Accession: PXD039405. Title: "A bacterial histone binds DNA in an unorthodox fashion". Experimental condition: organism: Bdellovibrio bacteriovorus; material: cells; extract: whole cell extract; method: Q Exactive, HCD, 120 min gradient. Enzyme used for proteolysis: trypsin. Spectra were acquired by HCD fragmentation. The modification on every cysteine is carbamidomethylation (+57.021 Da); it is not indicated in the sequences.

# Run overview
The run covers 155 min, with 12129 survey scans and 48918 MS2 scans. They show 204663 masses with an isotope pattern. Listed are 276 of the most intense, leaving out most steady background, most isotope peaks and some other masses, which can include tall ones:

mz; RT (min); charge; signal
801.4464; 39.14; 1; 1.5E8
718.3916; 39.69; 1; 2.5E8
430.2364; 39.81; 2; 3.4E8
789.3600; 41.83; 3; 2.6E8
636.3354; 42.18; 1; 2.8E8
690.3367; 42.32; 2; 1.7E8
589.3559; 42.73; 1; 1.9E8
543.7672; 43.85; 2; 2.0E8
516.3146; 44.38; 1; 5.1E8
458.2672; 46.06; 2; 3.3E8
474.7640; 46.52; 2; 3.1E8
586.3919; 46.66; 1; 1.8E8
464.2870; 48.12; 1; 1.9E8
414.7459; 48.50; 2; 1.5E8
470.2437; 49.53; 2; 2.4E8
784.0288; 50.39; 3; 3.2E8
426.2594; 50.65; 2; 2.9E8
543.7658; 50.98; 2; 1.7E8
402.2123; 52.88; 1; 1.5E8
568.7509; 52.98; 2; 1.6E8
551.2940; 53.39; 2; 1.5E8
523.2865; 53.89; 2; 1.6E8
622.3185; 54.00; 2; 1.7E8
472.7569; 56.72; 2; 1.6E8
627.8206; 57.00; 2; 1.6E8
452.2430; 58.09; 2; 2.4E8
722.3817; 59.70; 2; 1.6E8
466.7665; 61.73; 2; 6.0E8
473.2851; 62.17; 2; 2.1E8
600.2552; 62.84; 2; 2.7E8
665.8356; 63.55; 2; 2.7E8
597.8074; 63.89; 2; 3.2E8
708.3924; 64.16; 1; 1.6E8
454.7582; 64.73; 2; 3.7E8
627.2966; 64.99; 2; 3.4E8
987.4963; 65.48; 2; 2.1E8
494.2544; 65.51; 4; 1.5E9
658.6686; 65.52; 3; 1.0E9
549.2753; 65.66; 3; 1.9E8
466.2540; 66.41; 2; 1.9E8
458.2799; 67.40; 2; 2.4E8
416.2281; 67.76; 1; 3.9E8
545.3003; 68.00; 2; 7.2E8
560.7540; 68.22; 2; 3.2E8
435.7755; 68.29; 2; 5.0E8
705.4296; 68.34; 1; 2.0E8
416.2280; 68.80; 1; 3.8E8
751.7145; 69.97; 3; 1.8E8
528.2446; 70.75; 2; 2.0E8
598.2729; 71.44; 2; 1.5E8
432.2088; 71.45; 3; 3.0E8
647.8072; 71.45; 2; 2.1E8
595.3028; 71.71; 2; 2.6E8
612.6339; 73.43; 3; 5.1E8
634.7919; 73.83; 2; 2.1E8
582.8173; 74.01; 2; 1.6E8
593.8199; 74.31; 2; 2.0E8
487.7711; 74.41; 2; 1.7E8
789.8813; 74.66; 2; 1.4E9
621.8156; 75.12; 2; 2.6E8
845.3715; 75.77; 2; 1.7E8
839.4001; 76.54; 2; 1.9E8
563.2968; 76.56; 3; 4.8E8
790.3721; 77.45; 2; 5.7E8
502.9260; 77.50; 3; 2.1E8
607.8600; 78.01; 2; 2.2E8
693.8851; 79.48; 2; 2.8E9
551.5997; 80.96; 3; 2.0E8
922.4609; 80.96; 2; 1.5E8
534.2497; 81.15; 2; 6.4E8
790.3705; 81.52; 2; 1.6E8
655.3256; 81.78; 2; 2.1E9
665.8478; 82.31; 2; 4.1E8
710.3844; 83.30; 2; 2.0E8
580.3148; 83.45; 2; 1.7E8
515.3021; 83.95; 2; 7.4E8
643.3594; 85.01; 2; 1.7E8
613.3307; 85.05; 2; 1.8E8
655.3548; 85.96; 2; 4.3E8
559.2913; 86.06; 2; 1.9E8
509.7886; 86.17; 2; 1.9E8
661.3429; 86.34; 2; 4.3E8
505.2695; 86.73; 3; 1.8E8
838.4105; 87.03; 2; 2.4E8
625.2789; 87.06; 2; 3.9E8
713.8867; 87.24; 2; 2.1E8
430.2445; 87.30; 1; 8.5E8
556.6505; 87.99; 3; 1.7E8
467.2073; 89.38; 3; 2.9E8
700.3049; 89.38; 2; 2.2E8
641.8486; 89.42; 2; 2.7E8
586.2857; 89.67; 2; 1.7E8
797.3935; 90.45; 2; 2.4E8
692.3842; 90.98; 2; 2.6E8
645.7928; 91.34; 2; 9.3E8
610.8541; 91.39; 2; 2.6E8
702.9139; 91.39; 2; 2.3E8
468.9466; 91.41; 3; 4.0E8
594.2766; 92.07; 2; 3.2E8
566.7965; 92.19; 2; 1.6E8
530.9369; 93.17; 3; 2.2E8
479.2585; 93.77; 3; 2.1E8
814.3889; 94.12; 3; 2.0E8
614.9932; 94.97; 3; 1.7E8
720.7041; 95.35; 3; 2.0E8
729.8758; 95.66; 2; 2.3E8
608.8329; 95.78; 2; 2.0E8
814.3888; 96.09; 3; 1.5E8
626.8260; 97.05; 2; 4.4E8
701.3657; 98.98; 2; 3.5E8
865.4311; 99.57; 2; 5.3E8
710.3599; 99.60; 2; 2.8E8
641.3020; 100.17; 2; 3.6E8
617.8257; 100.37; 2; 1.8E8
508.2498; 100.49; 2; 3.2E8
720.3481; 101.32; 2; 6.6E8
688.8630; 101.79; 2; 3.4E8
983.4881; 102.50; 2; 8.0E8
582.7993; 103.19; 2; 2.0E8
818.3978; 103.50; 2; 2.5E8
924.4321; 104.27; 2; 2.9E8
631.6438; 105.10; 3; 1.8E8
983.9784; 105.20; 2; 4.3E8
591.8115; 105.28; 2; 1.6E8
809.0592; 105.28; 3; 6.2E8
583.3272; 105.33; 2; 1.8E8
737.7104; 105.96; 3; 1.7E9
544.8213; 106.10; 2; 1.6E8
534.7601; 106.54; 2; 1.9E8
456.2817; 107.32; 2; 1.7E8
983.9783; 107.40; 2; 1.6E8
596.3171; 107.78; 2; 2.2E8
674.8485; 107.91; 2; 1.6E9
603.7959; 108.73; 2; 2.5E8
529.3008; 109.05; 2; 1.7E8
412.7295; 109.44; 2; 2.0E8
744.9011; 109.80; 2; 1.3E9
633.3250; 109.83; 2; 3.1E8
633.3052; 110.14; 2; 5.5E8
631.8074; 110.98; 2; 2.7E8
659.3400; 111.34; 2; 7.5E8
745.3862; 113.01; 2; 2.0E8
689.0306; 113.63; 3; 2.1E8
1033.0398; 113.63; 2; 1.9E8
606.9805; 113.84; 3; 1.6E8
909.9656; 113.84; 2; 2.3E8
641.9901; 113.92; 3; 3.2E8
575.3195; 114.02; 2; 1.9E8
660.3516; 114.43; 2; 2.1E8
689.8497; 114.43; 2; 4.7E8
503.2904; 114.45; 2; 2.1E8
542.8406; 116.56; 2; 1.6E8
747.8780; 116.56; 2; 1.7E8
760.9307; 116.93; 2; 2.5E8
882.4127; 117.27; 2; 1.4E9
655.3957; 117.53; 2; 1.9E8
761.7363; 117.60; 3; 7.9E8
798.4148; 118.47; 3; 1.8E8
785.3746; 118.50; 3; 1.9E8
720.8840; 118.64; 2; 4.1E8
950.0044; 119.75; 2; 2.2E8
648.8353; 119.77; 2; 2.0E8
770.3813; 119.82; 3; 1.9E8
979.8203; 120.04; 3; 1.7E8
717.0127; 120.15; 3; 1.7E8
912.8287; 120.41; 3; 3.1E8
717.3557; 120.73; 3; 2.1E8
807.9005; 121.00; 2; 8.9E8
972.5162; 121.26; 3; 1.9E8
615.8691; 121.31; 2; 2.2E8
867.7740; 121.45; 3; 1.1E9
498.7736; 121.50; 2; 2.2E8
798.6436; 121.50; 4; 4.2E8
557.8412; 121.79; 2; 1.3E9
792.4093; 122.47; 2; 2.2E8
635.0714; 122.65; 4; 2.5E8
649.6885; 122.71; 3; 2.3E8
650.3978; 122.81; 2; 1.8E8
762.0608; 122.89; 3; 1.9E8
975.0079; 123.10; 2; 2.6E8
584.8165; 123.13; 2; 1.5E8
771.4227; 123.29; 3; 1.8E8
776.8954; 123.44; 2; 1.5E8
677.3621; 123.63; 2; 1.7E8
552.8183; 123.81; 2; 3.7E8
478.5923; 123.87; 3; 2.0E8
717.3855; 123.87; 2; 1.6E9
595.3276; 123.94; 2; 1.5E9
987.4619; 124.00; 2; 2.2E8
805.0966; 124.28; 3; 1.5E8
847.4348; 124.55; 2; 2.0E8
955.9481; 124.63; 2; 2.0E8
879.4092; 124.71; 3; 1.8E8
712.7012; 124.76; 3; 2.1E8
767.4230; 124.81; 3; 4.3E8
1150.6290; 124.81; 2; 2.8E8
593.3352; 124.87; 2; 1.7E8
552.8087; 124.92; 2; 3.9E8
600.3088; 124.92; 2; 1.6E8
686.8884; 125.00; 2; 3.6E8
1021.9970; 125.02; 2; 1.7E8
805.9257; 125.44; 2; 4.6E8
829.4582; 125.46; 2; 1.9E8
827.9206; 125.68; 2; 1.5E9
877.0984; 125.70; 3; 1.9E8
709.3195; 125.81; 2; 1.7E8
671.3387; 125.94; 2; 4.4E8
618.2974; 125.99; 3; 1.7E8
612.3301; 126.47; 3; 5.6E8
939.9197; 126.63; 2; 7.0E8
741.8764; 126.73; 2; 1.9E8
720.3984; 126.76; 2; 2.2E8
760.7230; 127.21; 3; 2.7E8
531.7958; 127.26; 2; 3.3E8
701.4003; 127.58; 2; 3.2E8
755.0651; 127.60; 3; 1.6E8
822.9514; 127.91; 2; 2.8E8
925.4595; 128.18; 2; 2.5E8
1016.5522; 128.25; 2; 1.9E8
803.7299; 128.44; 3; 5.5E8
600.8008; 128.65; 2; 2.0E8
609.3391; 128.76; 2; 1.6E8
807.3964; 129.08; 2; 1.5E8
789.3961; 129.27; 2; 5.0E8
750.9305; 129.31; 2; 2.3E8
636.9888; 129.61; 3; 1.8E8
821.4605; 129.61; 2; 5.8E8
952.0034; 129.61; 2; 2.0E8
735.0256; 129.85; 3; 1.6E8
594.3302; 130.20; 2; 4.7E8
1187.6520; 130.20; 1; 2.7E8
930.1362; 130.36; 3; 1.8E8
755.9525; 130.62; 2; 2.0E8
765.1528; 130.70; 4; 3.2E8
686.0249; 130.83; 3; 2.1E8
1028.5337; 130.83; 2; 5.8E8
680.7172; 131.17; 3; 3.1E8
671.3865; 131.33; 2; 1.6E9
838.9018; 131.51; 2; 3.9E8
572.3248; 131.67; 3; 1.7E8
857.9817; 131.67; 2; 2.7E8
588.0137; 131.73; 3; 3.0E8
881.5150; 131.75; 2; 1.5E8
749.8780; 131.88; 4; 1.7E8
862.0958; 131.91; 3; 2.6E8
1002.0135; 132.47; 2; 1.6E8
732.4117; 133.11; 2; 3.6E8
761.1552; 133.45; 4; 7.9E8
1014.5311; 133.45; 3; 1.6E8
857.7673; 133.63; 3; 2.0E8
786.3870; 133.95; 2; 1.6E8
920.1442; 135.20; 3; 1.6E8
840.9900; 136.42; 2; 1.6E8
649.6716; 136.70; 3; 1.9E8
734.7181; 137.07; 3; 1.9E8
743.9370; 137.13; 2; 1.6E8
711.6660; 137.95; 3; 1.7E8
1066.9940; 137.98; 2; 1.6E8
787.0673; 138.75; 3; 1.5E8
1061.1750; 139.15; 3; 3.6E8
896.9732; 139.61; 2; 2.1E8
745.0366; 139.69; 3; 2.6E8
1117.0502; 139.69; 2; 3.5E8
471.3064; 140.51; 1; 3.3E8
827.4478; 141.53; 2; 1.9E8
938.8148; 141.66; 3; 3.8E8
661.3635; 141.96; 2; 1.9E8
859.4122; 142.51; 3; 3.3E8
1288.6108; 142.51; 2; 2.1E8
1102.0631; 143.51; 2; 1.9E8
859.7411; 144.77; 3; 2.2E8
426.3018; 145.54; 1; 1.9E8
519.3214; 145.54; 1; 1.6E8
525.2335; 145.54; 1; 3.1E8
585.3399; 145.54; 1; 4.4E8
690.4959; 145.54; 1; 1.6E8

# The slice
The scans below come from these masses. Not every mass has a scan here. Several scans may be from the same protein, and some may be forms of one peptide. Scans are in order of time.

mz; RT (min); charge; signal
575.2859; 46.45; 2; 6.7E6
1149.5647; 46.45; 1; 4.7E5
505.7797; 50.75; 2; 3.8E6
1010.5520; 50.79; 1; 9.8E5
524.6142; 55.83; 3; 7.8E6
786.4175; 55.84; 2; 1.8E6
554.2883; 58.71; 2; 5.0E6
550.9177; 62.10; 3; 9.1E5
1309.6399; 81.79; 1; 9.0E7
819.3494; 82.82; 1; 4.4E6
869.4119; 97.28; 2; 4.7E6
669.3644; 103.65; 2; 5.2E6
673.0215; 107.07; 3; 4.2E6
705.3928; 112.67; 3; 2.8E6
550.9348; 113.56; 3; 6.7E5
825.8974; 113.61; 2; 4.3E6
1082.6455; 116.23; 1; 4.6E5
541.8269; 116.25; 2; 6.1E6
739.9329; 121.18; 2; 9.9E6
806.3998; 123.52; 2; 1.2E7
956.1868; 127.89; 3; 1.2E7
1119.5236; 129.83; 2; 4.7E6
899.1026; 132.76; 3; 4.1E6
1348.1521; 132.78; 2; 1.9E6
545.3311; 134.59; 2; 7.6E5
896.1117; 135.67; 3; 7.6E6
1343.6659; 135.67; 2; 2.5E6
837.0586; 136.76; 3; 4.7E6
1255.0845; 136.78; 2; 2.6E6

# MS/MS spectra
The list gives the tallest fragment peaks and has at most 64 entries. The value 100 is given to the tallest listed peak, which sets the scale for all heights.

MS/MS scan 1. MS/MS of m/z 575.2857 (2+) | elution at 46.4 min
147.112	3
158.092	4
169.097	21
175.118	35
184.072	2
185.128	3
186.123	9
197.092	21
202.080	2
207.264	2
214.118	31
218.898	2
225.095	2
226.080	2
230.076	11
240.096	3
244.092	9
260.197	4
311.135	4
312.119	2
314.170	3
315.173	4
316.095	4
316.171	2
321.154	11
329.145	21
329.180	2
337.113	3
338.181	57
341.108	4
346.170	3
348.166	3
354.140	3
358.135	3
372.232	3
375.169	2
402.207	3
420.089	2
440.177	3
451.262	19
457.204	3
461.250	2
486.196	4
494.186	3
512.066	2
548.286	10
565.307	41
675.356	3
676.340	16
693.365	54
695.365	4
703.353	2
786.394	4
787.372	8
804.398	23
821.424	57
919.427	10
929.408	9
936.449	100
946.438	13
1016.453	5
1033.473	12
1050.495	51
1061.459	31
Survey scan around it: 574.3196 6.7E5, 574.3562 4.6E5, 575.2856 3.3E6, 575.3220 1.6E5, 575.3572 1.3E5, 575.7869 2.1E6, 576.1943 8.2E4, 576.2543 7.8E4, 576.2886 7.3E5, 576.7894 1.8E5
Best match: VNDQQNIYR 99%
Explained peaks: 936.449 [y7], 338.181 [y2], 821.424 [y6], 693.365 [y5], 1050.495 [y8], 565.307 [y4], 175.118 [y1], 214.118 [b2], 804.398 [y6-NH3], 197.092 [b2-NH3], 329.145 [b3], 451.262 [y3], 676.340 [y5-NH3], 1033.473 [y8-NH3], 230.076 [ND internal], 321.154 [y2-NH3], 919.427 [y7-NH3], 548.286 [y4-NH3], 244.092 [DQ internal], 186.123 [a2], 486.196 [NDQQ internal], 158.092 [y1-NH3], 311.135 [b3-H2O], 358.135 [NDQ internal], 457.204 [b4], 440.177 [b4-NH3], 312.119 [b3-NH3], 202.080 [ND-CO internal]

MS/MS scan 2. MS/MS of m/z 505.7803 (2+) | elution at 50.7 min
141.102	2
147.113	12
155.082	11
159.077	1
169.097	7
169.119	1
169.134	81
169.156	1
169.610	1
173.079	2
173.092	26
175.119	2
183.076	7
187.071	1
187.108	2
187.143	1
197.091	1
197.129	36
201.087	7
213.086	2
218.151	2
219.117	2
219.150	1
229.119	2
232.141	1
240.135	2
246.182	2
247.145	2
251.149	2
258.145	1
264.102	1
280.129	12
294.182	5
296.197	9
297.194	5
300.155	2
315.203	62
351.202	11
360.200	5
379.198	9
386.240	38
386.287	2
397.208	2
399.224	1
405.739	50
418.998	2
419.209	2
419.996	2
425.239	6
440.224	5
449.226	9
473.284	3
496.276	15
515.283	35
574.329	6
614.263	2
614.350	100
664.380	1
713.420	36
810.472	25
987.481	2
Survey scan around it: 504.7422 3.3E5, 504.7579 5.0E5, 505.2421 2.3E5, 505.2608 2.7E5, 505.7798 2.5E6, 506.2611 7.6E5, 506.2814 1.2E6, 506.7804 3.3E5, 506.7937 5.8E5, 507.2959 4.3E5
Best match: EAPVVEAPAK 99%
Explained peaks: 614.350 [y6], 169.134 [PV-CO internal], 315.203 [y3], 405.739 [y8^2], 386.240 [y4], 713.420 [y7], 197.129 [PV internal], 515.283 [y5], 173.092 [a2], 810.472 [y8], 496.276 [b5], 280.129 [b3-H2O], 147.113 [y1], 379.198 [b4-H2O], 296.197 [PVV internal], 201.087 [b2], 183.076 [b2-H2O], 169.097 [AP internal], 425.239 [PVVE internal], 297.194 [y3-H2O], 218.151 [y2], 300.155 [VEA internal], 397.208 [b4], 141.102 [AP-CO internal], 229.119 [VE internal], 240.135 [APA internal], 399.224 [VVEA internal], 258.145 [y5^2]

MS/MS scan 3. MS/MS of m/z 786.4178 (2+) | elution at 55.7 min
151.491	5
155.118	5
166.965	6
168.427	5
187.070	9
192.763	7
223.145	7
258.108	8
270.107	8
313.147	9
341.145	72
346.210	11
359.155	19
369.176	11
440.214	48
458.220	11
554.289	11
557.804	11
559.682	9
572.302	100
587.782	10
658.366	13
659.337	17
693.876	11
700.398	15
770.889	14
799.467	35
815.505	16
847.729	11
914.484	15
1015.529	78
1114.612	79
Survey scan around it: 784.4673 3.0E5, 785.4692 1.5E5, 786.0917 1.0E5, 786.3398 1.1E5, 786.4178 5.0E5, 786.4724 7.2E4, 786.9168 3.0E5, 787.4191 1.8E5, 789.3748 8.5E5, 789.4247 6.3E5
Best match: ADATVVTDVKPEAGAK 99%
Explained peaks: 572.302 [y6], 1114.612 [y11], 1015.529 [y10], 341.145 [b4-H2O], 440.214 [b5-H2O], 799.467 [y8], 359.155 [b4], 700.398 [y7], 914.484 [y9], 458.220 [b5], 557.804 [y11^2], 554.289 [y6-H2O], 346.210 [y4], 187.070 [b2], 258.108 [b3]

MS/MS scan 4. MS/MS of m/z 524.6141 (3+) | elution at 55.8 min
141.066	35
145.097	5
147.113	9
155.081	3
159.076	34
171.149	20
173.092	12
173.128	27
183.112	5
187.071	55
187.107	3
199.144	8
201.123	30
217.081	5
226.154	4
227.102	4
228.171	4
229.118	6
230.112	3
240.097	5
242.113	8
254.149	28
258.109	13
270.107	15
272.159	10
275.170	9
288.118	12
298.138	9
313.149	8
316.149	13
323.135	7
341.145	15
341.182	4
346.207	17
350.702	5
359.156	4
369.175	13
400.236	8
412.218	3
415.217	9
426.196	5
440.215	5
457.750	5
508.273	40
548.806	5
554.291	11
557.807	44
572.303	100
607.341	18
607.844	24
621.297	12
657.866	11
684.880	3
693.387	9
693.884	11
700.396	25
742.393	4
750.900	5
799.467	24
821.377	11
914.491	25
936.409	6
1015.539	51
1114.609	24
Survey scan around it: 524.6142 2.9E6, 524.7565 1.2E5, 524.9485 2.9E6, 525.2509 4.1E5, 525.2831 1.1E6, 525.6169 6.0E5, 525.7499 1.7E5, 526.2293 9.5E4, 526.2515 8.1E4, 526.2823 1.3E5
Same neutral mass as scan 3, at another charge and at about the same time. The peaks in common include that scan's y4, y6, y7, y8, y9, y10, y11 and y11^2.
Best match: ADATVVTDVKPEAGAK 99%
Explained peaks: 572.303 [y6], 187.071 [b2], 1015.539 [y10], 557.807 [y11^2], 508.273 [y10^2], 159.076 [a2], 201.123 [y2-NH3], 254.149 [ATV-H2O internal], 914.491 [y9], 700.396 [y7], 1114.609 [y11], 799.467 [y8], 607.844 [y12^2 iso1], 171.149 [VV-CO internal], 607.341 [y12^2], 346.207 [y4], 270.107 [DAT-H2O internal], 341.145 [b4-H2O], 316.149 [VTD internal], 258.109 [b3], 173.092 [AT internal], 288.118 [DAT internal], 554.291 [y6-H2O], 657.866 [y13^2], 693.884 [y14^2 iso1], 272.159 [ATV internal], 298.138 [PEA internal], 147.113 [y1], 415.217 [VVTD internal], 275.170 [y3], 693.387 [y14^2], 400.236 [y8^2], 199.144 [VV internal], 350.702 [y7^2], 457.750 [y9^2], 750.900 [y15^2], 217.081 [TD internal], 426.196 [PEAGA internal], 440.215 [b5-H2O], 145.097 [AT-CO internal], 548.806 [y11-H2O^2], 240.097 [b3-H2O], 228.171 [VK internal], 226.154 [KP internal], 227.102 [PE internal], 359.156 [b4], 155.081 [AT-H2O internal], 230.112 [a3]

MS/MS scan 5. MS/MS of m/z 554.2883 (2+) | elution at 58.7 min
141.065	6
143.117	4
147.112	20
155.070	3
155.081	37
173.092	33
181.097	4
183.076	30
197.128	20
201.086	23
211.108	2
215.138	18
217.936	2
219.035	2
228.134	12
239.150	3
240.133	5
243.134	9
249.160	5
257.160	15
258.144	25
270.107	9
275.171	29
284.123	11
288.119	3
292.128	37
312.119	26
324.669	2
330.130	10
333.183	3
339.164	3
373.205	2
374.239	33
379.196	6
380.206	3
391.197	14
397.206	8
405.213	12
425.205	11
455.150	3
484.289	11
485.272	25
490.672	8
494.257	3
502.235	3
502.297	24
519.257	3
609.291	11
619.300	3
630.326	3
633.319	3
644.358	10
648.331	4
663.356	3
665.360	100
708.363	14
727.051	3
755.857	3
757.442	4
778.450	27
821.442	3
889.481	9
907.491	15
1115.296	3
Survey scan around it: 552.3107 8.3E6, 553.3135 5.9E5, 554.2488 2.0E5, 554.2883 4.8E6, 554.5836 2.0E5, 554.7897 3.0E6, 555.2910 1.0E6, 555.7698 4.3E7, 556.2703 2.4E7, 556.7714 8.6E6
Best match: EAEIYQVQK 99%
Explained peaks: 665.360 [y5], 292.128 [YQ internal], 173.092 [a2], 374.239 [y3], 183.076 [b2-H2O], 275.171 [y2], 778.450 [y6], 312.119 [b3-H2O], 258.144 [y2-NH3], 485.272 [y4-NH3], 502.297 [y4], 201.086 [b2], 147.112 [y1], 215.138 [EI-CO internal], 257.160 [y2-H2O], 907.491 [y7], 391.197 [YQV internal], 405.213 [IYQ internal], 228.134 [QV internal], 484.289 [y4-H2O], 425.205 [b4-H2O], 330.130 [b3], 889.481 [y7-H2O], 243.134 [EI internal], 648.331 [y5-NH3], 519.257 [YQVQ internal], 333.183 [y5^2], 324.669 [y5-NH3^2]
Likely co-fragmented peptide: GTEIVDTM[Oxidation]VK (2+, m/z 554.78): 288.119 [b3], 609.291 [y5], 708.363 [y6], 821.442 [y7]

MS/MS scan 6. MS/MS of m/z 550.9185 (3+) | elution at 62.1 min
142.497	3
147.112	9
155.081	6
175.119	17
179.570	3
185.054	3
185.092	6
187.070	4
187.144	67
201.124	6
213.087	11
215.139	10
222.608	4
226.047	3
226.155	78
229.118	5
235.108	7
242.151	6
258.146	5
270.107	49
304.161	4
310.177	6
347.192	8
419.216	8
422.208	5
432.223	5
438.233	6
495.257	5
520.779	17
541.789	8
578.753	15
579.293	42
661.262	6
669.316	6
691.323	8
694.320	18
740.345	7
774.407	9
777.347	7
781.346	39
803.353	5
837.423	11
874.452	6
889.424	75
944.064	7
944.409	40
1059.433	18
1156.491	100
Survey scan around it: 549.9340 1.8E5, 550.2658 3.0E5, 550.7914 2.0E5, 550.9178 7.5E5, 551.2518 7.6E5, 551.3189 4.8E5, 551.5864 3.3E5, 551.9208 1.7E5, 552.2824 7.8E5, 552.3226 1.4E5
Best match: PGDPKPDYSDFQER 99%
Explained peaks: 1156.491 [y9], 226.155 [PK internal], 270.107 [b3], 579.293 [y4], 944.409 [y7], 781.346 [y6], 694.320 [y5], 1059.433 [y8], 175.119 [y1], 578.753 [y9^2], 213.087 [DP internal], 691.323 [y11^2], 777.347 [y13^2], 155.081 [b2], 438.233 [DPKP internal], 185.092 [DP-CO internal], 495.257 [b5], 432.223 [y3], 304.161 [y2]

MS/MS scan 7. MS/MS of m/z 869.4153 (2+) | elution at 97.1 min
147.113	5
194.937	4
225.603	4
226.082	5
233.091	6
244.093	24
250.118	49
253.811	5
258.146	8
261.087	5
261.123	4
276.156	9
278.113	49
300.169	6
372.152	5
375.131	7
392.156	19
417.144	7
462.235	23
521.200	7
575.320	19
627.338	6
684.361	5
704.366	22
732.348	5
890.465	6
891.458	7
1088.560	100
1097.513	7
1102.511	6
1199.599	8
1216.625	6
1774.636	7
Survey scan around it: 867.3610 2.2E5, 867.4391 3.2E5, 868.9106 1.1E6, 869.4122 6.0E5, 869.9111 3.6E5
Best match: NYNEQPTSVELWEK at M+1 99%
Explained peaks: 1088.560 [y9], 278.113 [b2], 250.118 [a2], 244.093 [NE internal], 462.235 [y3], 704.366 [y5], 575.320 [y4], 392.156 [b3], 276.156 [y2], 258.146 [y2-H2O], 1199.599 [y10-NH3], 521.200 [b4], 375.131 [b3-NH3], 1216.625 [y10], 627.338 [PTSVEL internal], 300.169 [LW internal], 890.465 [y7], 372.152 [NEQ internal], 261.087 [b2-NH3], 147.113 [y1], 226.082 [NE-H2O internal]

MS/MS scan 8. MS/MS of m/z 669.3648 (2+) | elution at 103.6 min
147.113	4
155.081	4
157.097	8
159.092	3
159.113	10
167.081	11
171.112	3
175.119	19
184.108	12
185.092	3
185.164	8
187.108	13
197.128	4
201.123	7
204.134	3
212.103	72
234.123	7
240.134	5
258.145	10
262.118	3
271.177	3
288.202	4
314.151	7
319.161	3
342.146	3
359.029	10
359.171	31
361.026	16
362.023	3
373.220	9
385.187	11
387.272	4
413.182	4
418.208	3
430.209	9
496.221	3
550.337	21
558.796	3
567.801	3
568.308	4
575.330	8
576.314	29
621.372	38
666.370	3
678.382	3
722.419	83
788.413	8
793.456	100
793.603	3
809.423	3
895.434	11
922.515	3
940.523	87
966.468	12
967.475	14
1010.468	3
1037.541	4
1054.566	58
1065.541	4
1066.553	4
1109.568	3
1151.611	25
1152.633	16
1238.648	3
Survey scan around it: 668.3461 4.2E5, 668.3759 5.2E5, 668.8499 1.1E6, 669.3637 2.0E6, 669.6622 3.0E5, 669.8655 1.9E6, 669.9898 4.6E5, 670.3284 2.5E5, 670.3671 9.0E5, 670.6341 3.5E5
Best match: VSPNFATAYVIR 99%
Explained peaks: 793.456 [y7], 940.523 [y8], 722.419 [y6], 212.103 [PN internal], 1054.566 [y9], 621.372 [y5], 359.171 [PNF internal], 576.314 [y10^2], 1151.611 [y10], 550.337 [y4], 175.119 [y1], 187.108 [b2], 184.108 [PN-CO internal], 167.081 [SP-H2O internal], 159.113 [a2], 430.209 [PNFA internal], 234.123 [NF-CO internal], 387.272 [y3], 1037.541 [y9-NH3], 288.202 [y2], 568.308 [y10-NH3^2 iso1], 567.801 [y10-NH3^2], 262.118 [NF internal], 1238.648 [y11], 271.177 [y2-NH3], 922.515 [y8-H2O], 185.092 [SP internal]
Likely co-fragmented peptide: VGTIAGCFVIDGK (2+, m/z 668.85): 147.113 [y1], 157.097 [b2], 204.134 [y2], 258.145 [b3], 319.161 [y3], 678.382 [y6], 895.434 [y8], 966.468 [y9]

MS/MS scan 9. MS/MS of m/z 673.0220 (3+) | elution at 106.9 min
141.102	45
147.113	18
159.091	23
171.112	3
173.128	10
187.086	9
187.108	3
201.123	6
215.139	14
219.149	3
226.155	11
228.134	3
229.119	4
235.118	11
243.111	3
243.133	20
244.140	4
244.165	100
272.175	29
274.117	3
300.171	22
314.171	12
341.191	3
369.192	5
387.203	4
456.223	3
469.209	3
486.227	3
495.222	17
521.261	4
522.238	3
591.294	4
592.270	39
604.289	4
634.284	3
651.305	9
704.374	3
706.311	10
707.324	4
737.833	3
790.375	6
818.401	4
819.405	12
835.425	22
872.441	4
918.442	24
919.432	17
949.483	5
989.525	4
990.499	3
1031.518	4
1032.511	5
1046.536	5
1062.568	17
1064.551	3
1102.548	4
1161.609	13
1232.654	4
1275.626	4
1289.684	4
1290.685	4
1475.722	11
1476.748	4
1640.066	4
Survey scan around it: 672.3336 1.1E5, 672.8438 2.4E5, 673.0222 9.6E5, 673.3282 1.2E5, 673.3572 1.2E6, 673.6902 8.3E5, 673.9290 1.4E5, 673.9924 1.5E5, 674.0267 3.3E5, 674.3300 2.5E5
Best match: IWSLNNGAVLNPHEIDPK 99%
Explained peaks: 244.165 [y2], 592.270 [PHEID internal], 272.175 [a2], 159.091 [W immonium], 300.171 [b2], 835.425 [y7], 243.133 [EI internal], 147.113 [y1], 495.222 [HEID internal], 1062.568 [y9], 215.139 [EI-CO internal], 1161.609 [y10], 226.155 [y2-H2O], 235.118 [PH internal], 173.128 [SL-CO internal], 201.123 [SL internal], 949.483 [y8], 369.192 [b3-H2O], 1232.654 [y11], 387.203 [b3], 1290.685 [y12 iso1], 1289.684 [y12], 229.119 [ID internal], 818.401 [y7-NH3], 228.134 [LN internal], 274.117 [WS internal], 171.112 [AV internal]

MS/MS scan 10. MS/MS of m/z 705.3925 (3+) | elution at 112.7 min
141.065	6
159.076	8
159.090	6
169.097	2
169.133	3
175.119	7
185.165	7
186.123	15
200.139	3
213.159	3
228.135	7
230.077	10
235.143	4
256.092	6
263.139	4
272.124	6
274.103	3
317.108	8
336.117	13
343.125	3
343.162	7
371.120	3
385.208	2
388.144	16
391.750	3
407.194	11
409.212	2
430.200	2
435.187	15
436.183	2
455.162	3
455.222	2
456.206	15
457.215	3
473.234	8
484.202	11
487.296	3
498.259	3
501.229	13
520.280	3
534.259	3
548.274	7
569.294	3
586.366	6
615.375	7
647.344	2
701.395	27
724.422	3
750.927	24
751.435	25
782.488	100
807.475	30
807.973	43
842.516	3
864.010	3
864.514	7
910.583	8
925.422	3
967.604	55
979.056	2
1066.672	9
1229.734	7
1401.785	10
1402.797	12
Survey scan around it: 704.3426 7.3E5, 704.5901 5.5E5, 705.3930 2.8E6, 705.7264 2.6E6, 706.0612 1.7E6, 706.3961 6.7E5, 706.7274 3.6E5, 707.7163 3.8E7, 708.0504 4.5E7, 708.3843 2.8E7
Best match: ASDNILVGDYVGKPVVQALR 99%
Explained peaks: 782.488 [y7], 967.604 [y9], 807.973 [y15^2 iso1], 807.475 [y15^2], 701.395 [y13^2], 751.435 [y14^2 iso1], 750.927 [y14^2], 388.144 [b4], 435.187 [VGDY internal], 186.123 [GK internal], 336.117 [GDY internal], 501.229 [b5], 1402.797 [y13 iso1], 484.202 [b5-NH3], 1401.785 [y13], 230.077 [DN internal], 1066.672 [y10], 473.234 [a5], 910.583 [y8], 159.076 [b2], 317.108 [SDN internal], 185.165 [LV-CO internal], 615.375 [y11^2], 1229.734 [y11], 228.135 [NI internal], 175.119 [y1], 864.514 [y16^2 iso1], 343.162 [DNI internal], 141.065 [b2-H2O], 256.092 [b3-H2O], 586.366 [y5], 272.124 [VGD internal], 263.139 [YV internal], 235.143 [YV-CO internal], 864.010 [y16^2], 487.296 [y4], 391.750 [y7^2], 371.120 [b4-NH3], 200.139 [NI-CO internal], 213.159 [LV internal], 274.103 [b3], 385.208 [LVGD internal]

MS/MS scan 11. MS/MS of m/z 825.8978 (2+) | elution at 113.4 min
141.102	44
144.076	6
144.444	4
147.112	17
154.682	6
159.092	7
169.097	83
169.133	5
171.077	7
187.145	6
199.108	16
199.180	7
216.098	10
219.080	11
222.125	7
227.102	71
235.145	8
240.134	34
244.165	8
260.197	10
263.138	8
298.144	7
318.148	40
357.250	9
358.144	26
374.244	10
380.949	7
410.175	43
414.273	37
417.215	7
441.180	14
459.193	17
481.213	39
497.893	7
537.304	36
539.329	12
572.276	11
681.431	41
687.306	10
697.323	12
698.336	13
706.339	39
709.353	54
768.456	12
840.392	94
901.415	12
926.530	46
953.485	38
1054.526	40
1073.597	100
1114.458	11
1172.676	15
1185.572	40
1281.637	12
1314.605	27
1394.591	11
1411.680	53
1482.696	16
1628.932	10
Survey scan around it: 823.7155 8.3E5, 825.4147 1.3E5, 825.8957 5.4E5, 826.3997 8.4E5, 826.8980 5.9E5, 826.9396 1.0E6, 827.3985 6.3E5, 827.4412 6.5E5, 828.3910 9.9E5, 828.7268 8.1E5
Best match: APAPEMTIMGDYNLK 99%
Explained peaks: 840.392 [y7], 169.097 [b2], 227.102 [PE internal], 709.353 [y6], 1411.680 [y12], 141.102 [a2], 1185.572 [y10], 1054.526 [y9], 706.339 [y12^2], 953.485 [y8], 537.304 [y4], 240.134 [b3], 1314.605 [y11], 358.144 [PEM internal], 147.112 [y1], 459.193 [PEMT internal], 1482.696 [y13], 199.108 [PE-CO internal], 697.323 [y12-H2O^2], 572.276 [PEMTI internal], 260.197 [y2], 374.244 [y3], 222.125 [b3-H2O]

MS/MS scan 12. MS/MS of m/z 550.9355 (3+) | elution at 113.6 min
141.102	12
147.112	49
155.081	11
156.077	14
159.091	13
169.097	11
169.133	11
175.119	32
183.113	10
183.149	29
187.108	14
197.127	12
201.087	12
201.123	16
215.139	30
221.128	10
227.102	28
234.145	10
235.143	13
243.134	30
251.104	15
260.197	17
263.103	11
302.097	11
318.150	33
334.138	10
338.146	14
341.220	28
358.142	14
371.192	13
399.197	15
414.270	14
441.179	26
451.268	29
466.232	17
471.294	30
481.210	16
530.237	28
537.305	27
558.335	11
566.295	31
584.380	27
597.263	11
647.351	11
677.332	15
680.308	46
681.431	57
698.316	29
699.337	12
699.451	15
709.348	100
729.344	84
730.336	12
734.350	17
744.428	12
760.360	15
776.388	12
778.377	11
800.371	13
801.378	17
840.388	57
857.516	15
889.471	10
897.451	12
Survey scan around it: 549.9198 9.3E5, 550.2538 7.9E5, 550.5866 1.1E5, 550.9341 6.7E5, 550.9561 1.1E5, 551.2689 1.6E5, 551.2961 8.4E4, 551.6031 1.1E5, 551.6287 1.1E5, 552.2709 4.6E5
Same neutral mass as scan 11, at another charge and at about the same time. Shared peaks include that scan's b2, y1, y2, y4, y6 and y7.
Best match: APAPEMTIMGDYNLK 99%
Explained peaks: 709.348 [y6], 840.388 [y7], 147.112 [y1], 680.308 [b7-H2O], 698.316 [b7], 537.305 [y4], 260.197 [y2], 466.232 [b5], 358.142 [PEM internal], 141.102 [a2], 597.263 [b6], 169.097 [b2]

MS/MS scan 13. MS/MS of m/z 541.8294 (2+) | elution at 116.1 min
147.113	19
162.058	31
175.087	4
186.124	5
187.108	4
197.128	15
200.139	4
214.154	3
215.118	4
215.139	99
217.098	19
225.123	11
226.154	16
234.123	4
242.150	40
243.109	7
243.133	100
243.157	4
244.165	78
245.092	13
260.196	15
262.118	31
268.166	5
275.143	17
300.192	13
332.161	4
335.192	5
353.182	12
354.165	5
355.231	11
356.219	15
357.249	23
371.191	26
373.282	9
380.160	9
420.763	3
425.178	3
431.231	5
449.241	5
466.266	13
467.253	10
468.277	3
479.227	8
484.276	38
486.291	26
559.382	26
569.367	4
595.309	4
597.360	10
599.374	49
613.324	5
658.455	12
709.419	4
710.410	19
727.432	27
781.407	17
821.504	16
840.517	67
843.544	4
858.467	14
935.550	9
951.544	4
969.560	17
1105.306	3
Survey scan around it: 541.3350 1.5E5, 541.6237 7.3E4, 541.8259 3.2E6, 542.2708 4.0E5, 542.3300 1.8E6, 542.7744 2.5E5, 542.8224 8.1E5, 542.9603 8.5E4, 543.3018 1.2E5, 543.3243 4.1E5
Best match: LELQIELPK 90%
Explained peaks: 243.133 [b2], 215.139 [a2], 244.165 [y2], 840.517 [y7], 599.374 [y5], 242.150 [LQ internal], 484.276 [b4], 727.432 [y6], 371.191 [ELQ internal], 486.291 [y4], 357.249 [y3], 147.113 [y1], 710.410 [y6-NH3], 969.560 [y8], 226.154 [y2-H2O], 356.219 [b3], 466.266 [b4-H2O], 300.192 [y5^2], 353.182 [ELQ-H2O internal], 355.231 [LQI internal], 225.123 [b2-H2O], 467.253 [b4-NH3], 597.360 [b5], 951.544 [y8-H2O], 569.367 [a5], 709.419 [y6-H2O], 420.763 [y7^2], 468.277 [y4-H2O], 214.154 [LQ-CO internal]
Likely co-fragmented peptide: FNYVSVILK (2+, m/z 541.82): 260.196 [y2], 262.118 [b2], 373.282 [y3], 425.178 [b3], 559.382 [y5], 935.550 [y8]

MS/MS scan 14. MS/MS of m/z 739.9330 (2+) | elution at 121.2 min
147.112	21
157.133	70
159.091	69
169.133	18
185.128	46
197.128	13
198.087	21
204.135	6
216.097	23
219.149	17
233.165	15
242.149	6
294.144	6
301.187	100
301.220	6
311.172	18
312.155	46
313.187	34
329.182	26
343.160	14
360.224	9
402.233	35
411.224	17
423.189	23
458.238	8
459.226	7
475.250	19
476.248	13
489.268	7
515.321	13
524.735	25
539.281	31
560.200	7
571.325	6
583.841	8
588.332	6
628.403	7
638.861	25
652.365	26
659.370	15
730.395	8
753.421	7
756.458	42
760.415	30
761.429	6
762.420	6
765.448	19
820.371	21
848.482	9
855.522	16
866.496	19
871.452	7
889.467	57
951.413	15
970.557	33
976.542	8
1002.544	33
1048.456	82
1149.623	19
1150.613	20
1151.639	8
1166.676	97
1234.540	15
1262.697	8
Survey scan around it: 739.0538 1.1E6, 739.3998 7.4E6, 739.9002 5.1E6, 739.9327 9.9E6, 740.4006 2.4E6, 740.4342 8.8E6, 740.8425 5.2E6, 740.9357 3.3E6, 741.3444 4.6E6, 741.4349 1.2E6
Best match: AIQPVDVGAILTPGK 99%
Explained peaks: 301.187 [y3], 1166.676 [y12], 157.133 [a2], 185.128 [b2], 312.155 [PVD internal], 756.458 [y8], 402.233 [y4], 313.187 [b3], 970.557 [y10], 539.281 [PVDVGA internal], 638.861 [y13-H2O^2], 147.112 [y1], 411.224 [PVDV internal], 855.522 [y9], 343.160 [DVGA internal], 515.321 [y5], 583.841 [y12^2], 628.403 [y6], 242.149 [GAI internal], 204.135 [y2], 762.420 [b8-H2O]
Likely co-fragmented peptide: QSLFIETAIDNVK (2+, m/z 739.40): 216.097 [b2], 329.182 [b3], 360.224 [y3], 475.250 [y4], 476.248 [b4], 588.332 [y5], 659.370 [y6], 760.415 [y7], 889.467 [y8], 1002.544 [y9], 1262.697 [y11]

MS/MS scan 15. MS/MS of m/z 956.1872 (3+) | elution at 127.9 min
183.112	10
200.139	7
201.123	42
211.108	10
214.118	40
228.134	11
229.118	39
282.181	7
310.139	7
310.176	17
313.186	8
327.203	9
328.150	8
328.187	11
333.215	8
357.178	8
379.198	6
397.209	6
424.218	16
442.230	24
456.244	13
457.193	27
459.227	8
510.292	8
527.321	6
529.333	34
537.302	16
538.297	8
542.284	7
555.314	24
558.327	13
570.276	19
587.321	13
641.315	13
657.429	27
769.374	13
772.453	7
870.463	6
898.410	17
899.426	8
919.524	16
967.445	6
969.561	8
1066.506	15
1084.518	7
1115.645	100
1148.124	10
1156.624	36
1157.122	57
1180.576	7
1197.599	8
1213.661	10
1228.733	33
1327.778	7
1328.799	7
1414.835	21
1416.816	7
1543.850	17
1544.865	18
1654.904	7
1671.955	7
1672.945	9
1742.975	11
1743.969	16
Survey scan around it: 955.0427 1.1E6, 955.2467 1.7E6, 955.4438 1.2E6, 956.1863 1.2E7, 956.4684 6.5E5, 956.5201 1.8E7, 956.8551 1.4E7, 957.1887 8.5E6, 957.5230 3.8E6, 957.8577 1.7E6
Best match: EVVNLPTEELAQESVLPVFDKPVSVK 99%
Explained peaks: 1115.645 [y10], 1157.122 [y21^2 iso1], 201.123 [a2], 214.118 [VN internal], 229.118 [b2], 1156.624 [y21^2], 529.333 [y5], 1228.733 [y11], 457.193 [PTEE internal], 657.429 [y6], 442.230 [b4], 555.314 [b5], 1414.835 [y13], 570.276 [PTEEL internal], 310.176 [b3-H2O], 424.218 [b4-H2O], 537.302 [b5-H2O], 1743.969 [y16 iso1], 919.524 [y8], 558.327 [y10^2], 641.315 [PTEELA internal], 587.321 [PVFDK internal], 228.134 [NL internal], 328.187 [b3], 1742.975 [y16], 1148.124 [y21-NH3^2], 211.108 [b2-H2O], 327.203 [VNL internal], 333.215 [y3], 313.186 [VVN internal], 459.227 [PVFD internal], 328.150 [PTE internal], 1654.904 [y15-NH3], 772.453 [y7], 200.139 [NL-CO internal], 310.139 [PTE-H2O internal], 527.321 [a5]

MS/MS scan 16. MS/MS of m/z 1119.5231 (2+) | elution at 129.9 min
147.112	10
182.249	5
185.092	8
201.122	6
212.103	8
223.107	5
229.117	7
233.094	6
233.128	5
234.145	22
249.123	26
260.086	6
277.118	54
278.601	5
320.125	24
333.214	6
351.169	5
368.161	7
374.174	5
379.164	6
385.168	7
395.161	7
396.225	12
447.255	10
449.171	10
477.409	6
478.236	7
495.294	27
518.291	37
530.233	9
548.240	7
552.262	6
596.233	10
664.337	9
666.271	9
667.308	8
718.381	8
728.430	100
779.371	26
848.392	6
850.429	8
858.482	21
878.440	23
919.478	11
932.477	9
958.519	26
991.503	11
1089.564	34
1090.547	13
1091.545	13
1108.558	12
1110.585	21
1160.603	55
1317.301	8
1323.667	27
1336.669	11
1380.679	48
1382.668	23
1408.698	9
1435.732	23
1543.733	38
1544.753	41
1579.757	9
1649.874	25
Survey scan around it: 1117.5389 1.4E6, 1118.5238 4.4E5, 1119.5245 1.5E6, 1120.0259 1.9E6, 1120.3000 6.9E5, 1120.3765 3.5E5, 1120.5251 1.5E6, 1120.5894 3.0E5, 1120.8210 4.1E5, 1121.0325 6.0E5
Best match: FEVDGFYGYAMTEPIANVSK 99%
Explained peaks: 728.430 [y7], 1160.603 [y11], 277.118 [b2], 1380.679 [y13], 1543.733 [y14], 518.291 [y5], 1089.564 [y10], 1323.667 [y12], 495.294 [PIANV internal], 249.123 [a2], 958.519 [y9], 320.125 [DGF internal], 234.145 [y2], 396.225 [PIAN internal], 447.255 [y4], 147.112 [y1], 530.233 [b5-H2O], 368.161 [GFY internal], 229.117 [EV internal], 548.240 [b5], 333.214 [y3], 233.094 [MT internal], 201.122 [EV-CO internal]

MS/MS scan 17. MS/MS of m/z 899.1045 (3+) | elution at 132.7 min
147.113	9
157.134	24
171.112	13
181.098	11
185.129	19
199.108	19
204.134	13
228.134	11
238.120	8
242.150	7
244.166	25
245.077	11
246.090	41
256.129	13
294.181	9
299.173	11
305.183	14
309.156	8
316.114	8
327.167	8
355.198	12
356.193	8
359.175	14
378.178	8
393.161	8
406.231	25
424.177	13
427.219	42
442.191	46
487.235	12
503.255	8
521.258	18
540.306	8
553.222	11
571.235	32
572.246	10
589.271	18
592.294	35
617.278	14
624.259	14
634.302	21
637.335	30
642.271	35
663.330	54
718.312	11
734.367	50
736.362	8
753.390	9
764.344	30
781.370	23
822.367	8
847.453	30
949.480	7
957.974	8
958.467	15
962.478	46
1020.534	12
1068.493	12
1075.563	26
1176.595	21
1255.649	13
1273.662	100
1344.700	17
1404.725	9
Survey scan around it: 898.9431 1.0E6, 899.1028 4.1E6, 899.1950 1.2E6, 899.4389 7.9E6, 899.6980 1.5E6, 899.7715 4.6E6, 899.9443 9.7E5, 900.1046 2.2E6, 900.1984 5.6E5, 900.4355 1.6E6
Best match: MNIQFFPGTADEAPTLDLAAADTTGK 99%
Explained peaks: 1273.662 [y13], 663.330 [y7], 734.367 [y8], 962.478 [y10], 442.191 [PGTAD internal], 427.219 [PTLD internal], 246.090 [b2], 592.294 [y6], 571.235 [PGTADE internal], 764.344 [b6-NH3], 637.335 [y13^2], 847.453 [y9], 1075.563 [y11], 406.231 [y4], 157.134 [LA-CO internal], 781.370 [b6], 634.302 [b5], 185.129 [LA internal], 199.108 [PT internal], 521.258 [y5], 1344.700 [y14], 359.175 [b3], 617.278 [b5-NH3], 305.183 [y3], 1255.649 [y13-H2O], 204.134 [y2], 171.112 [PT-CO internal], 256.129 [PGT internal], 487.235 [b4], 228.134 [NI internal], 181.098 [PT-H2O internal], 245.077 [DE internal], 147.113 [y1], 957.974 [y20^2], 327.167 [PGTA internal], 356.193 [NIQ internal], 540.306 [PTLDL internal], 238.120 [PGT-H2O internal], 316.114 [ADE internal], 242.150 [IQ internal]

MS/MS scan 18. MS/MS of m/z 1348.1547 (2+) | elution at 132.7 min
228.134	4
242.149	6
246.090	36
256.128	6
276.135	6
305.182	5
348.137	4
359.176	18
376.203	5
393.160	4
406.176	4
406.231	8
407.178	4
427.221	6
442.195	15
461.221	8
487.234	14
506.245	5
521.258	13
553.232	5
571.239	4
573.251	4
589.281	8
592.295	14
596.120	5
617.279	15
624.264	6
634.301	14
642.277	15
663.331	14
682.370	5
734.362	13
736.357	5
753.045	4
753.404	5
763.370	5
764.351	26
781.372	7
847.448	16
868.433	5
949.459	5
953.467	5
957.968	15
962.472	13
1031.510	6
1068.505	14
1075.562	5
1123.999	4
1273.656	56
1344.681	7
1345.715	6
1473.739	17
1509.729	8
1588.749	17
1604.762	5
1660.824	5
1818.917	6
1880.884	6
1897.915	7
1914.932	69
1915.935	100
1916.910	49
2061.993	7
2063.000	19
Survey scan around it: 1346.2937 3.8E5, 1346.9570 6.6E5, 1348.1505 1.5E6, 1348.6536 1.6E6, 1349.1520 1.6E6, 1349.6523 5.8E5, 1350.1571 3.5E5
Same neutral mass as scan 17, at another charge and at about the same time. Shared peaks include scan 17's y7, y8, y9, y10, y11, y13, y14 and y20^2.
Best match: MNIQFFPGTADEAPTLDLAAADTTGK 99%
Explained peaks: 1915.935 [y20 iso1], 1914.932 [y20], 1273.656 [y13], 246.090 [b2], 764.351 [b6-NH3], 359.176 [b3], 1473.739 [y15], 1588.749 [y16], 847.448 [y9], 442.195 [PGTAD internal], 617.279 [b5-NH3], 957.968 [y20^2], 634.301 [b5], 487.234 [b4], 663.331 [y7], 592.295 [y6], 734.362 [y8], 962.472 [y10], 521.258 [y5], 406.231 [y4], 1344.681 [y14], 2061.993 [y21], 781.372 [b6], 1897.915 [y20-NH3], 427.221 [PTLD internal], 242.149 [IQ internal], 276.135 [QF internal], 256.128 [PGT internal], 1031.510 [y21^2], 949.459 [y20-NH3^2], 1075.562 [y11], 763.370 [b6-H2O], 305.182 [y3], 228.134 [NI internal], 571.239 [PGTADE internal]

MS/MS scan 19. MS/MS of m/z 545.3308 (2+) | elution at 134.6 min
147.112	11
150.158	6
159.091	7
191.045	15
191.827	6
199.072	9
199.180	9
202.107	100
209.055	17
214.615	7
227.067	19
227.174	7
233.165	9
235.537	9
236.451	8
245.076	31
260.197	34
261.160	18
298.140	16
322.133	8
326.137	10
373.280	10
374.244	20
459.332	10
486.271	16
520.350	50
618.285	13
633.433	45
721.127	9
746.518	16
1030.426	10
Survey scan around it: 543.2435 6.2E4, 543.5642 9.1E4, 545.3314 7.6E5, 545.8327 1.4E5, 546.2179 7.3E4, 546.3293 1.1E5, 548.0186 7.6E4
Best match: EDVLIFLLK 99%
Explained peaks: 520.350 [y4], 633.433 [y5], 260.197 [y2], 245.076 [b2], 374.244 [LIF internal], 227.067 [b2-H2O], 261.160 [IF internal], 746.518 [y6], 147.112 [y1], 373.280 [y3], 326.137 [b3-H2O], 233.165 [IF-CO internal], 199.180 [LI-CO internal], 227.174 [LI internal]

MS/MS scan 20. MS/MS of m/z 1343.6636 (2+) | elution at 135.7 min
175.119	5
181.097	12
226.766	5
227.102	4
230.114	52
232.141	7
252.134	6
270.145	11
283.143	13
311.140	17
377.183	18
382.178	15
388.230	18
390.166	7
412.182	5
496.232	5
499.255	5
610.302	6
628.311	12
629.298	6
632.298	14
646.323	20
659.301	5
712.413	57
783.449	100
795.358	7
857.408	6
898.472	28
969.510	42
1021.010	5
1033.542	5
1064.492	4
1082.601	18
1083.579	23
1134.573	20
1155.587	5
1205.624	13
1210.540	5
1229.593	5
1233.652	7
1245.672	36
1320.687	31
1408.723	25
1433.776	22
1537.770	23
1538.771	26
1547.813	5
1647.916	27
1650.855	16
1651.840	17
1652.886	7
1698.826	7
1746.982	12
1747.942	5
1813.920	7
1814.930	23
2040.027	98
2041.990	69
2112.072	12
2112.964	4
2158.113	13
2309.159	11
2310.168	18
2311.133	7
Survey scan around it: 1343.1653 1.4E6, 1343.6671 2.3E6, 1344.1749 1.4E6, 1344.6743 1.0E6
Best match: TQFPTAPEYLEYYLADAPVQGVGR at M+1 99%
Explained peaks: 783.449 [y8], 2040.027 [y18], 712.413 [y7], 230.114 [b2], 969.510 [y10], 1245.672 [y12], 898.472 [y9], 1538.771 [y14 iso1], 1408.723 [y13], 1537.770 [y14], 1814.930 [y16 iso1], 646.323 [b6], 1082.601 [y11], 377.183 [b3], 388.230 [y4], 2310.168 [y21 iso1], 1650.855 [y15], 632.298 [PEYLE internal], 628.311 [b6-H2O], 270.145 [PTA internal], 2309.159 [y21], 390.166 [PEY internal], 1813.920 [y16], 1698.826 [b14-H2O], 795.358 [PEYLEY internal], 232.141 [y2], 629.298 [b6-NH3], 252.134 [PTA-H2O internal], 175.119 [y1], 659.301 [PTAPEY internal], 227.102 [PE internal]

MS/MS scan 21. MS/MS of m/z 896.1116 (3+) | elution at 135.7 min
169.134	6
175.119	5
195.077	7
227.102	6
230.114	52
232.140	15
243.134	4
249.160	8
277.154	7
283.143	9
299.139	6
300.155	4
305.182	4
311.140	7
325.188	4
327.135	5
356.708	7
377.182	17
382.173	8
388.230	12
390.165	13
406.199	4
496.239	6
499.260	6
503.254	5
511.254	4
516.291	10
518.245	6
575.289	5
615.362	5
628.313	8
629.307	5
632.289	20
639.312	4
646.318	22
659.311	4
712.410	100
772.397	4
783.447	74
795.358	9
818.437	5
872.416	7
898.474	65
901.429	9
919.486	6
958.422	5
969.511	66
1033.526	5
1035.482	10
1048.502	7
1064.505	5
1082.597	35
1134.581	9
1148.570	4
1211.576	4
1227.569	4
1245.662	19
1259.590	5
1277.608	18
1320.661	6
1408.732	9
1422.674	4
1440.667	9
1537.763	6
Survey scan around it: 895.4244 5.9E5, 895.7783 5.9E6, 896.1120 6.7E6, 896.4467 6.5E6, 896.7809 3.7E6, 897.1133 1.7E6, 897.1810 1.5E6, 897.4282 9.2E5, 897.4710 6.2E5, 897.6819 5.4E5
Best match: TQFPTAPEYLEYYLADAPVQGVGR at M+1 99%
Explained peaks: 712.410 [y7], 783.447 [y8], 969.511 [y10], 898.474 [y9], 230.114 [b2], 1082.597 [y11], 646.318 [b6], 632.289 [PEYLE internal], 1245.662 [y12], 1277.608 [b11], 377.182 [b3], 232.140 [y2], 390.165 [PEY internal], 388.230 [y4], 516.291 [y5], 1035.482 [b9], 795.358 [PEYLEY internal], 1440.667 [b12], 1408.732 [y13], 249.160 [YL-CO internal], 628.313 [b6-H2O], 872.416 [b8], 356.708 [y7^2], 277.154 [YL internal], 227.102 [PE internal], 499.260 [y5-NH3], 299.139 [YY-CO internal], 496.239 [PTAPE internal], 1537.763 [y14], 175.119 [y1], 327.135 [YY internal], 615.362 [y6], 575.289 [b5], 503.254 [PEYL internal], 1259.590 [b11-H2O], 325.188 [PVQ internal], 1148.570 [b10], 406.199 [EYL internal], 300.155 [LAD internal], 243.134 [LE internal], 511.254 [YYLA internal]

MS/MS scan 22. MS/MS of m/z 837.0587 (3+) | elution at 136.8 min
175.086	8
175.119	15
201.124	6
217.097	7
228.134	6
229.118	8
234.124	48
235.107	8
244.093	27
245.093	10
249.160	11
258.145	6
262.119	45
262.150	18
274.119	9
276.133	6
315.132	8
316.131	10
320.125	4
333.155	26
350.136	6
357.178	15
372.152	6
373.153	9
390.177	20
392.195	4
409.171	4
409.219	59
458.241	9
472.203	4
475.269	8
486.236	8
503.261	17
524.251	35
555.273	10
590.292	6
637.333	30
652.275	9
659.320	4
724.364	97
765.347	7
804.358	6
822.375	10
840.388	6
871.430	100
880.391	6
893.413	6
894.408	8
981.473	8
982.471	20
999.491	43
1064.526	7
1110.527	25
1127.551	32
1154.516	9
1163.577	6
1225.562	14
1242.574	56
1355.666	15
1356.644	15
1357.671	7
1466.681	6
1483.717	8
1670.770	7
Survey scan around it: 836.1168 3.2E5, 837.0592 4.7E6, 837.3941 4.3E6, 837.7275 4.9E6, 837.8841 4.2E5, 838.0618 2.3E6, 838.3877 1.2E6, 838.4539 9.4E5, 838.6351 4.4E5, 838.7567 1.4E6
Best match: NFAGLSSYADQLDQQFSLDFSR 99%
Explained peaks: 871.430 [y7], 724.364 [y6], 409.219 [y3], 1242.574 [y10], 234.124 [a2], 262.119 [b2], 999.491 [y8], 524.251 [y4], 1127.551 [y9], 637.333 [y5], 244.093 [DQ internal], 333.155 [b3], 1110.527 [y9-NH3], 390.177 [b4], 982.471 [y8-NH3], 262.150 [y2], 503.261 [b5], 357.178 [DQL internal], 1355.666 [y11], 175.119 [y1], 245.093 [b2-NH3], 555.273 [y9-H2O^2], 316.131 [b3-NH3], 822.375 [b8-H2O], 373.153 [b4-NH3], 1154.516 [b11], 315.132 [ADQ internal], 229.118 [LD internal], 894.408 [b9-NH3], 1483.717 [y12], 981.473 [y8-H2O], 235.107 [YA internal], 475.269 [a5], 486.236 [b5-NH3], 893.413 [b9-H2O], 1466.681 [y12-NH3], 201.124 [LS internal], 258.145 [GLS internal], 840.388 [b8], 590.292 [b6], 350.136 [YAD internal], 372.152 [DQQ internal], 276.133 [QF internal], 409.171 [SSYA internal], 392.195 [y3-NH3], 472.203 [DQLD internal], 659.320 [b7-H2O]

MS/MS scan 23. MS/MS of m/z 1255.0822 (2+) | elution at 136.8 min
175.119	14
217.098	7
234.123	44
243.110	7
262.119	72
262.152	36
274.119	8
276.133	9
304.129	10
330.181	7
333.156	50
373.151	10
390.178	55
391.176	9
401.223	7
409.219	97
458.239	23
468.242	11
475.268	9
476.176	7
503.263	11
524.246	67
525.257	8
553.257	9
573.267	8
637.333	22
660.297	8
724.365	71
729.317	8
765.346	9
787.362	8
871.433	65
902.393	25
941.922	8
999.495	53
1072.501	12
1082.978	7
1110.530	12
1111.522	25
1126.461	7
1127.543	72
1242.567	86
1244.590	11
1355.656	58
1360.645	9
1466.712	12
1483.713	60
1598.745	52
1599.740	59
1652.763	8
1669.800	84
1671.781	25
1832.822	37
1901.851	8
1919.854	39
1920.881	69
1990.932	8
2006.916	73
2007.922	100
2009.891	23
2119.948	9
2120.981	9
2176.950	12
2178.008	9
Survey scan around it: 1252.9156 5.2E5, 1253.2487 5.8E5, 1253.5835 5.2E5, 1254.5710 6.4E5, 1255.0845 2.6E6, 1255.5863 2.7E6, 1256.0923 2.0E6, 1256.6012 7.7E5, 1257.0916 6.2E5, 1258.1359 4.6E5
The same neutral mass as scan 22, at another charge and at about the same time. Recurring here: that scan's y5, y6, y7, y8, y9, y10, y11 and y12.
Best match: NFAGLSSYADQLDQQFSLDFSR 99%
Explained peaks: 2007.922 [y17 iso1], 409.219 [y3], 1242.567 [y10], 1669.800 [y14], 2006.916 [y17], 1127.543 [y9], 262.119 [b2], 724.365 [y6], 524.246 [y4], 871.433 [y7], 1483.713 [y12], 1599.740 [y13 iso1], 1355.656 [y11], 390.178 [b4], 999.495 [y8], 1598.745 [y13], 333.156 [b3], 234.123 [a2], 1919.854 [y16], 1832.822 [y15], 262.152 [y2], 637.333 [y5], 175.119 [y1], 1110.530 [y9-NH3], 1466.712 [y12-NH3], 503.263 [b5], 373.151 [b4-NH3], 475.268 [a5], 276.133 [QF internal], 573.267 [b6-NH3], 1901.851 [y16-H2O], 1652.763 [y14-NH3], 660.297 [b7-NH3]

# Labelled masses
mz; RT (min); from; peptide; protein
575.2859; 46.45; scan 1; VNDQQNIYR; Putative signal peptide protein containing LysM motif (Q6MKC8)
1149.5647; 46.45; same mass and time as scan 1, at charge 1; VNDQQNIYR; Putative signal peptide protein containing LysM motif (Q6MKC8)
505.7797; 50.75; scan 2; EAPVVEAPAK; Putative signal peptide protein containing LysM motif (Q6MKC8)
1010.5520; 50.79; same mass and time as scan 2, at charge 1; EAPVVEAPAK; Putative signal peptide protein containing LysM motif (Q6MKC8)
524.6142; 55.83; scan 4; ADATVVTDVKPEAGAK; Putative signal peptide protein containing LysM motif (Q6MKC8)
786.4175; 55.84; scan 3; ADATVVTDVKPEAGAK; Putative signal peptide protein containing LysM motif (Q6MKC8)
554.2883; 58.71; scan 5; EAEIYQVQK; Putative signal peptide protein containing LysM motif (Q6MKC8)
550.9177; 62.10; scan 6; PGDPKPDYSDFQER; Outer membrane beta-barrel domain-containing protein (Q6MPM0)
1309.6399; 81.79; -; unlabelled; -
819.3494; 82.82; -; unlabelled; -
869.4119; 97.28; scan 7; NYNEQPTSVELWEK at M+1; Putative signal peptide protein containing LysM motif (Q6MKC8)
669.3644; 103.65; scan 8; VSPNFATAYVIR; Putative signal peptide protein containing LysM motif (Q6MKC8)
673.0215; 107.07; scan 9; IWSLNNGAVLNPHEIDPK; Putative signal peptide protein containing LysM motif (Q6MKC8)
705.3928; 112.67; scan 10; ASDNILVGDYVGKPVVQALR; Putative signal peptide protein containing LysM motif (Q6MKC8)
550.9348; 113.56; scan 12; APAPEMTIMGDYNLK; Outer membrane beta-barrel domain-containing protein (Q6MPM0)
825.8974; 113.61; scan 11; APAPEMTIMGDYNLK; Outer membrane beta-barrel domain-containing protein (Q6MPM0)
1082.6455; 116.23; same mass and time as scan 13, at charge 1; LELQIELPK; Putative signal peptide protein containing LysM motif (Q6MKC8)
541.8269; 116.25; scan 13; LELQIELPK; Putative signal peptide protein containing LysM motif (Q6MKC8)
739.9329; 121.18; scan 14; AIQPVDVGAILTPGK; Putative signal peptide protein containing LysM motif (Q6MKC8)
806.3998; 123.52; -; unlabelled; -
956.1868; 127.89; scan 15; EVVNLPTEELAQESVLPVFDKPVSVK; Outer membrane beta-barrel domain-containing protein (Q6MPM0)
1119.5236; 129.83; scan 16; FEVDGFYGYAMTEPIANVSK; Outer membrane beta-barrel domain-containing protein (Q6MPM0)
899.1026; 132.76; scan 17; MNIQFFPGTADEAPTLDLAAADTTGK; Putative signal peptide protein containing LysM motif (Q6MKC8)
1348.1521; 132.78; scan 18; MNIQFFPGTADEAPTLDLAAADTTGK; Putative signal peptide protein containing LysM motif (Q6MKC8)
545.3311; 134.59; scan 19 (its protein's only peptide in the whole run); EDVLIFLLK; ABC transporter permease protein (Q6MM74) (rests on one peptide)
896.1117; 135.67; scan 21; TQFPTAPEYLEYYLADAPVQGVGR at M+1; Putative signal peptide protein containing LysM motif (Q6MKC8)
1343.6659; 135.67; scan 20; TQFPTAPEYLEYYLADAPVQGVGR at M+1; Putative signal peptide protein containing LysM motif (Q6MKC8)
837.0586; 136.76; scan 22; NFAGLSSYADQLDQQFSLDFSR; Outer membrane beta-barrel domain-containing protein (Q6MPM0)
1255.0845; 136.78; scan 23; NFAGLSSYADQLDQQFSLDFSR; Outer membrane beta-barrel domain-containing protein (Q6MPM0)

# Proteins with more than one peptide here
- Scans 1, 2, 3, 4, 5, 7, 8, 9, 10, 13, 14, 17, 18, 20 and 21: 12 peptides of Putative signal peptide protein containing LysM motif (Bd2473, Q6MKC8). These scans cover residues 126-139, 145-153, 174-233, 269-301, 364-372, 378-392 and 475-516 of its 549 residues.
- Scans 6, 11, 12, 15, 16, 22 and 23: 5 peptides of Outer membrane beta-barrel domain-containing protein (Bd0828, Q6MPM0). These scans cover residues 25-50, 60-79, 101-137 and 212-225 of its 240 residues.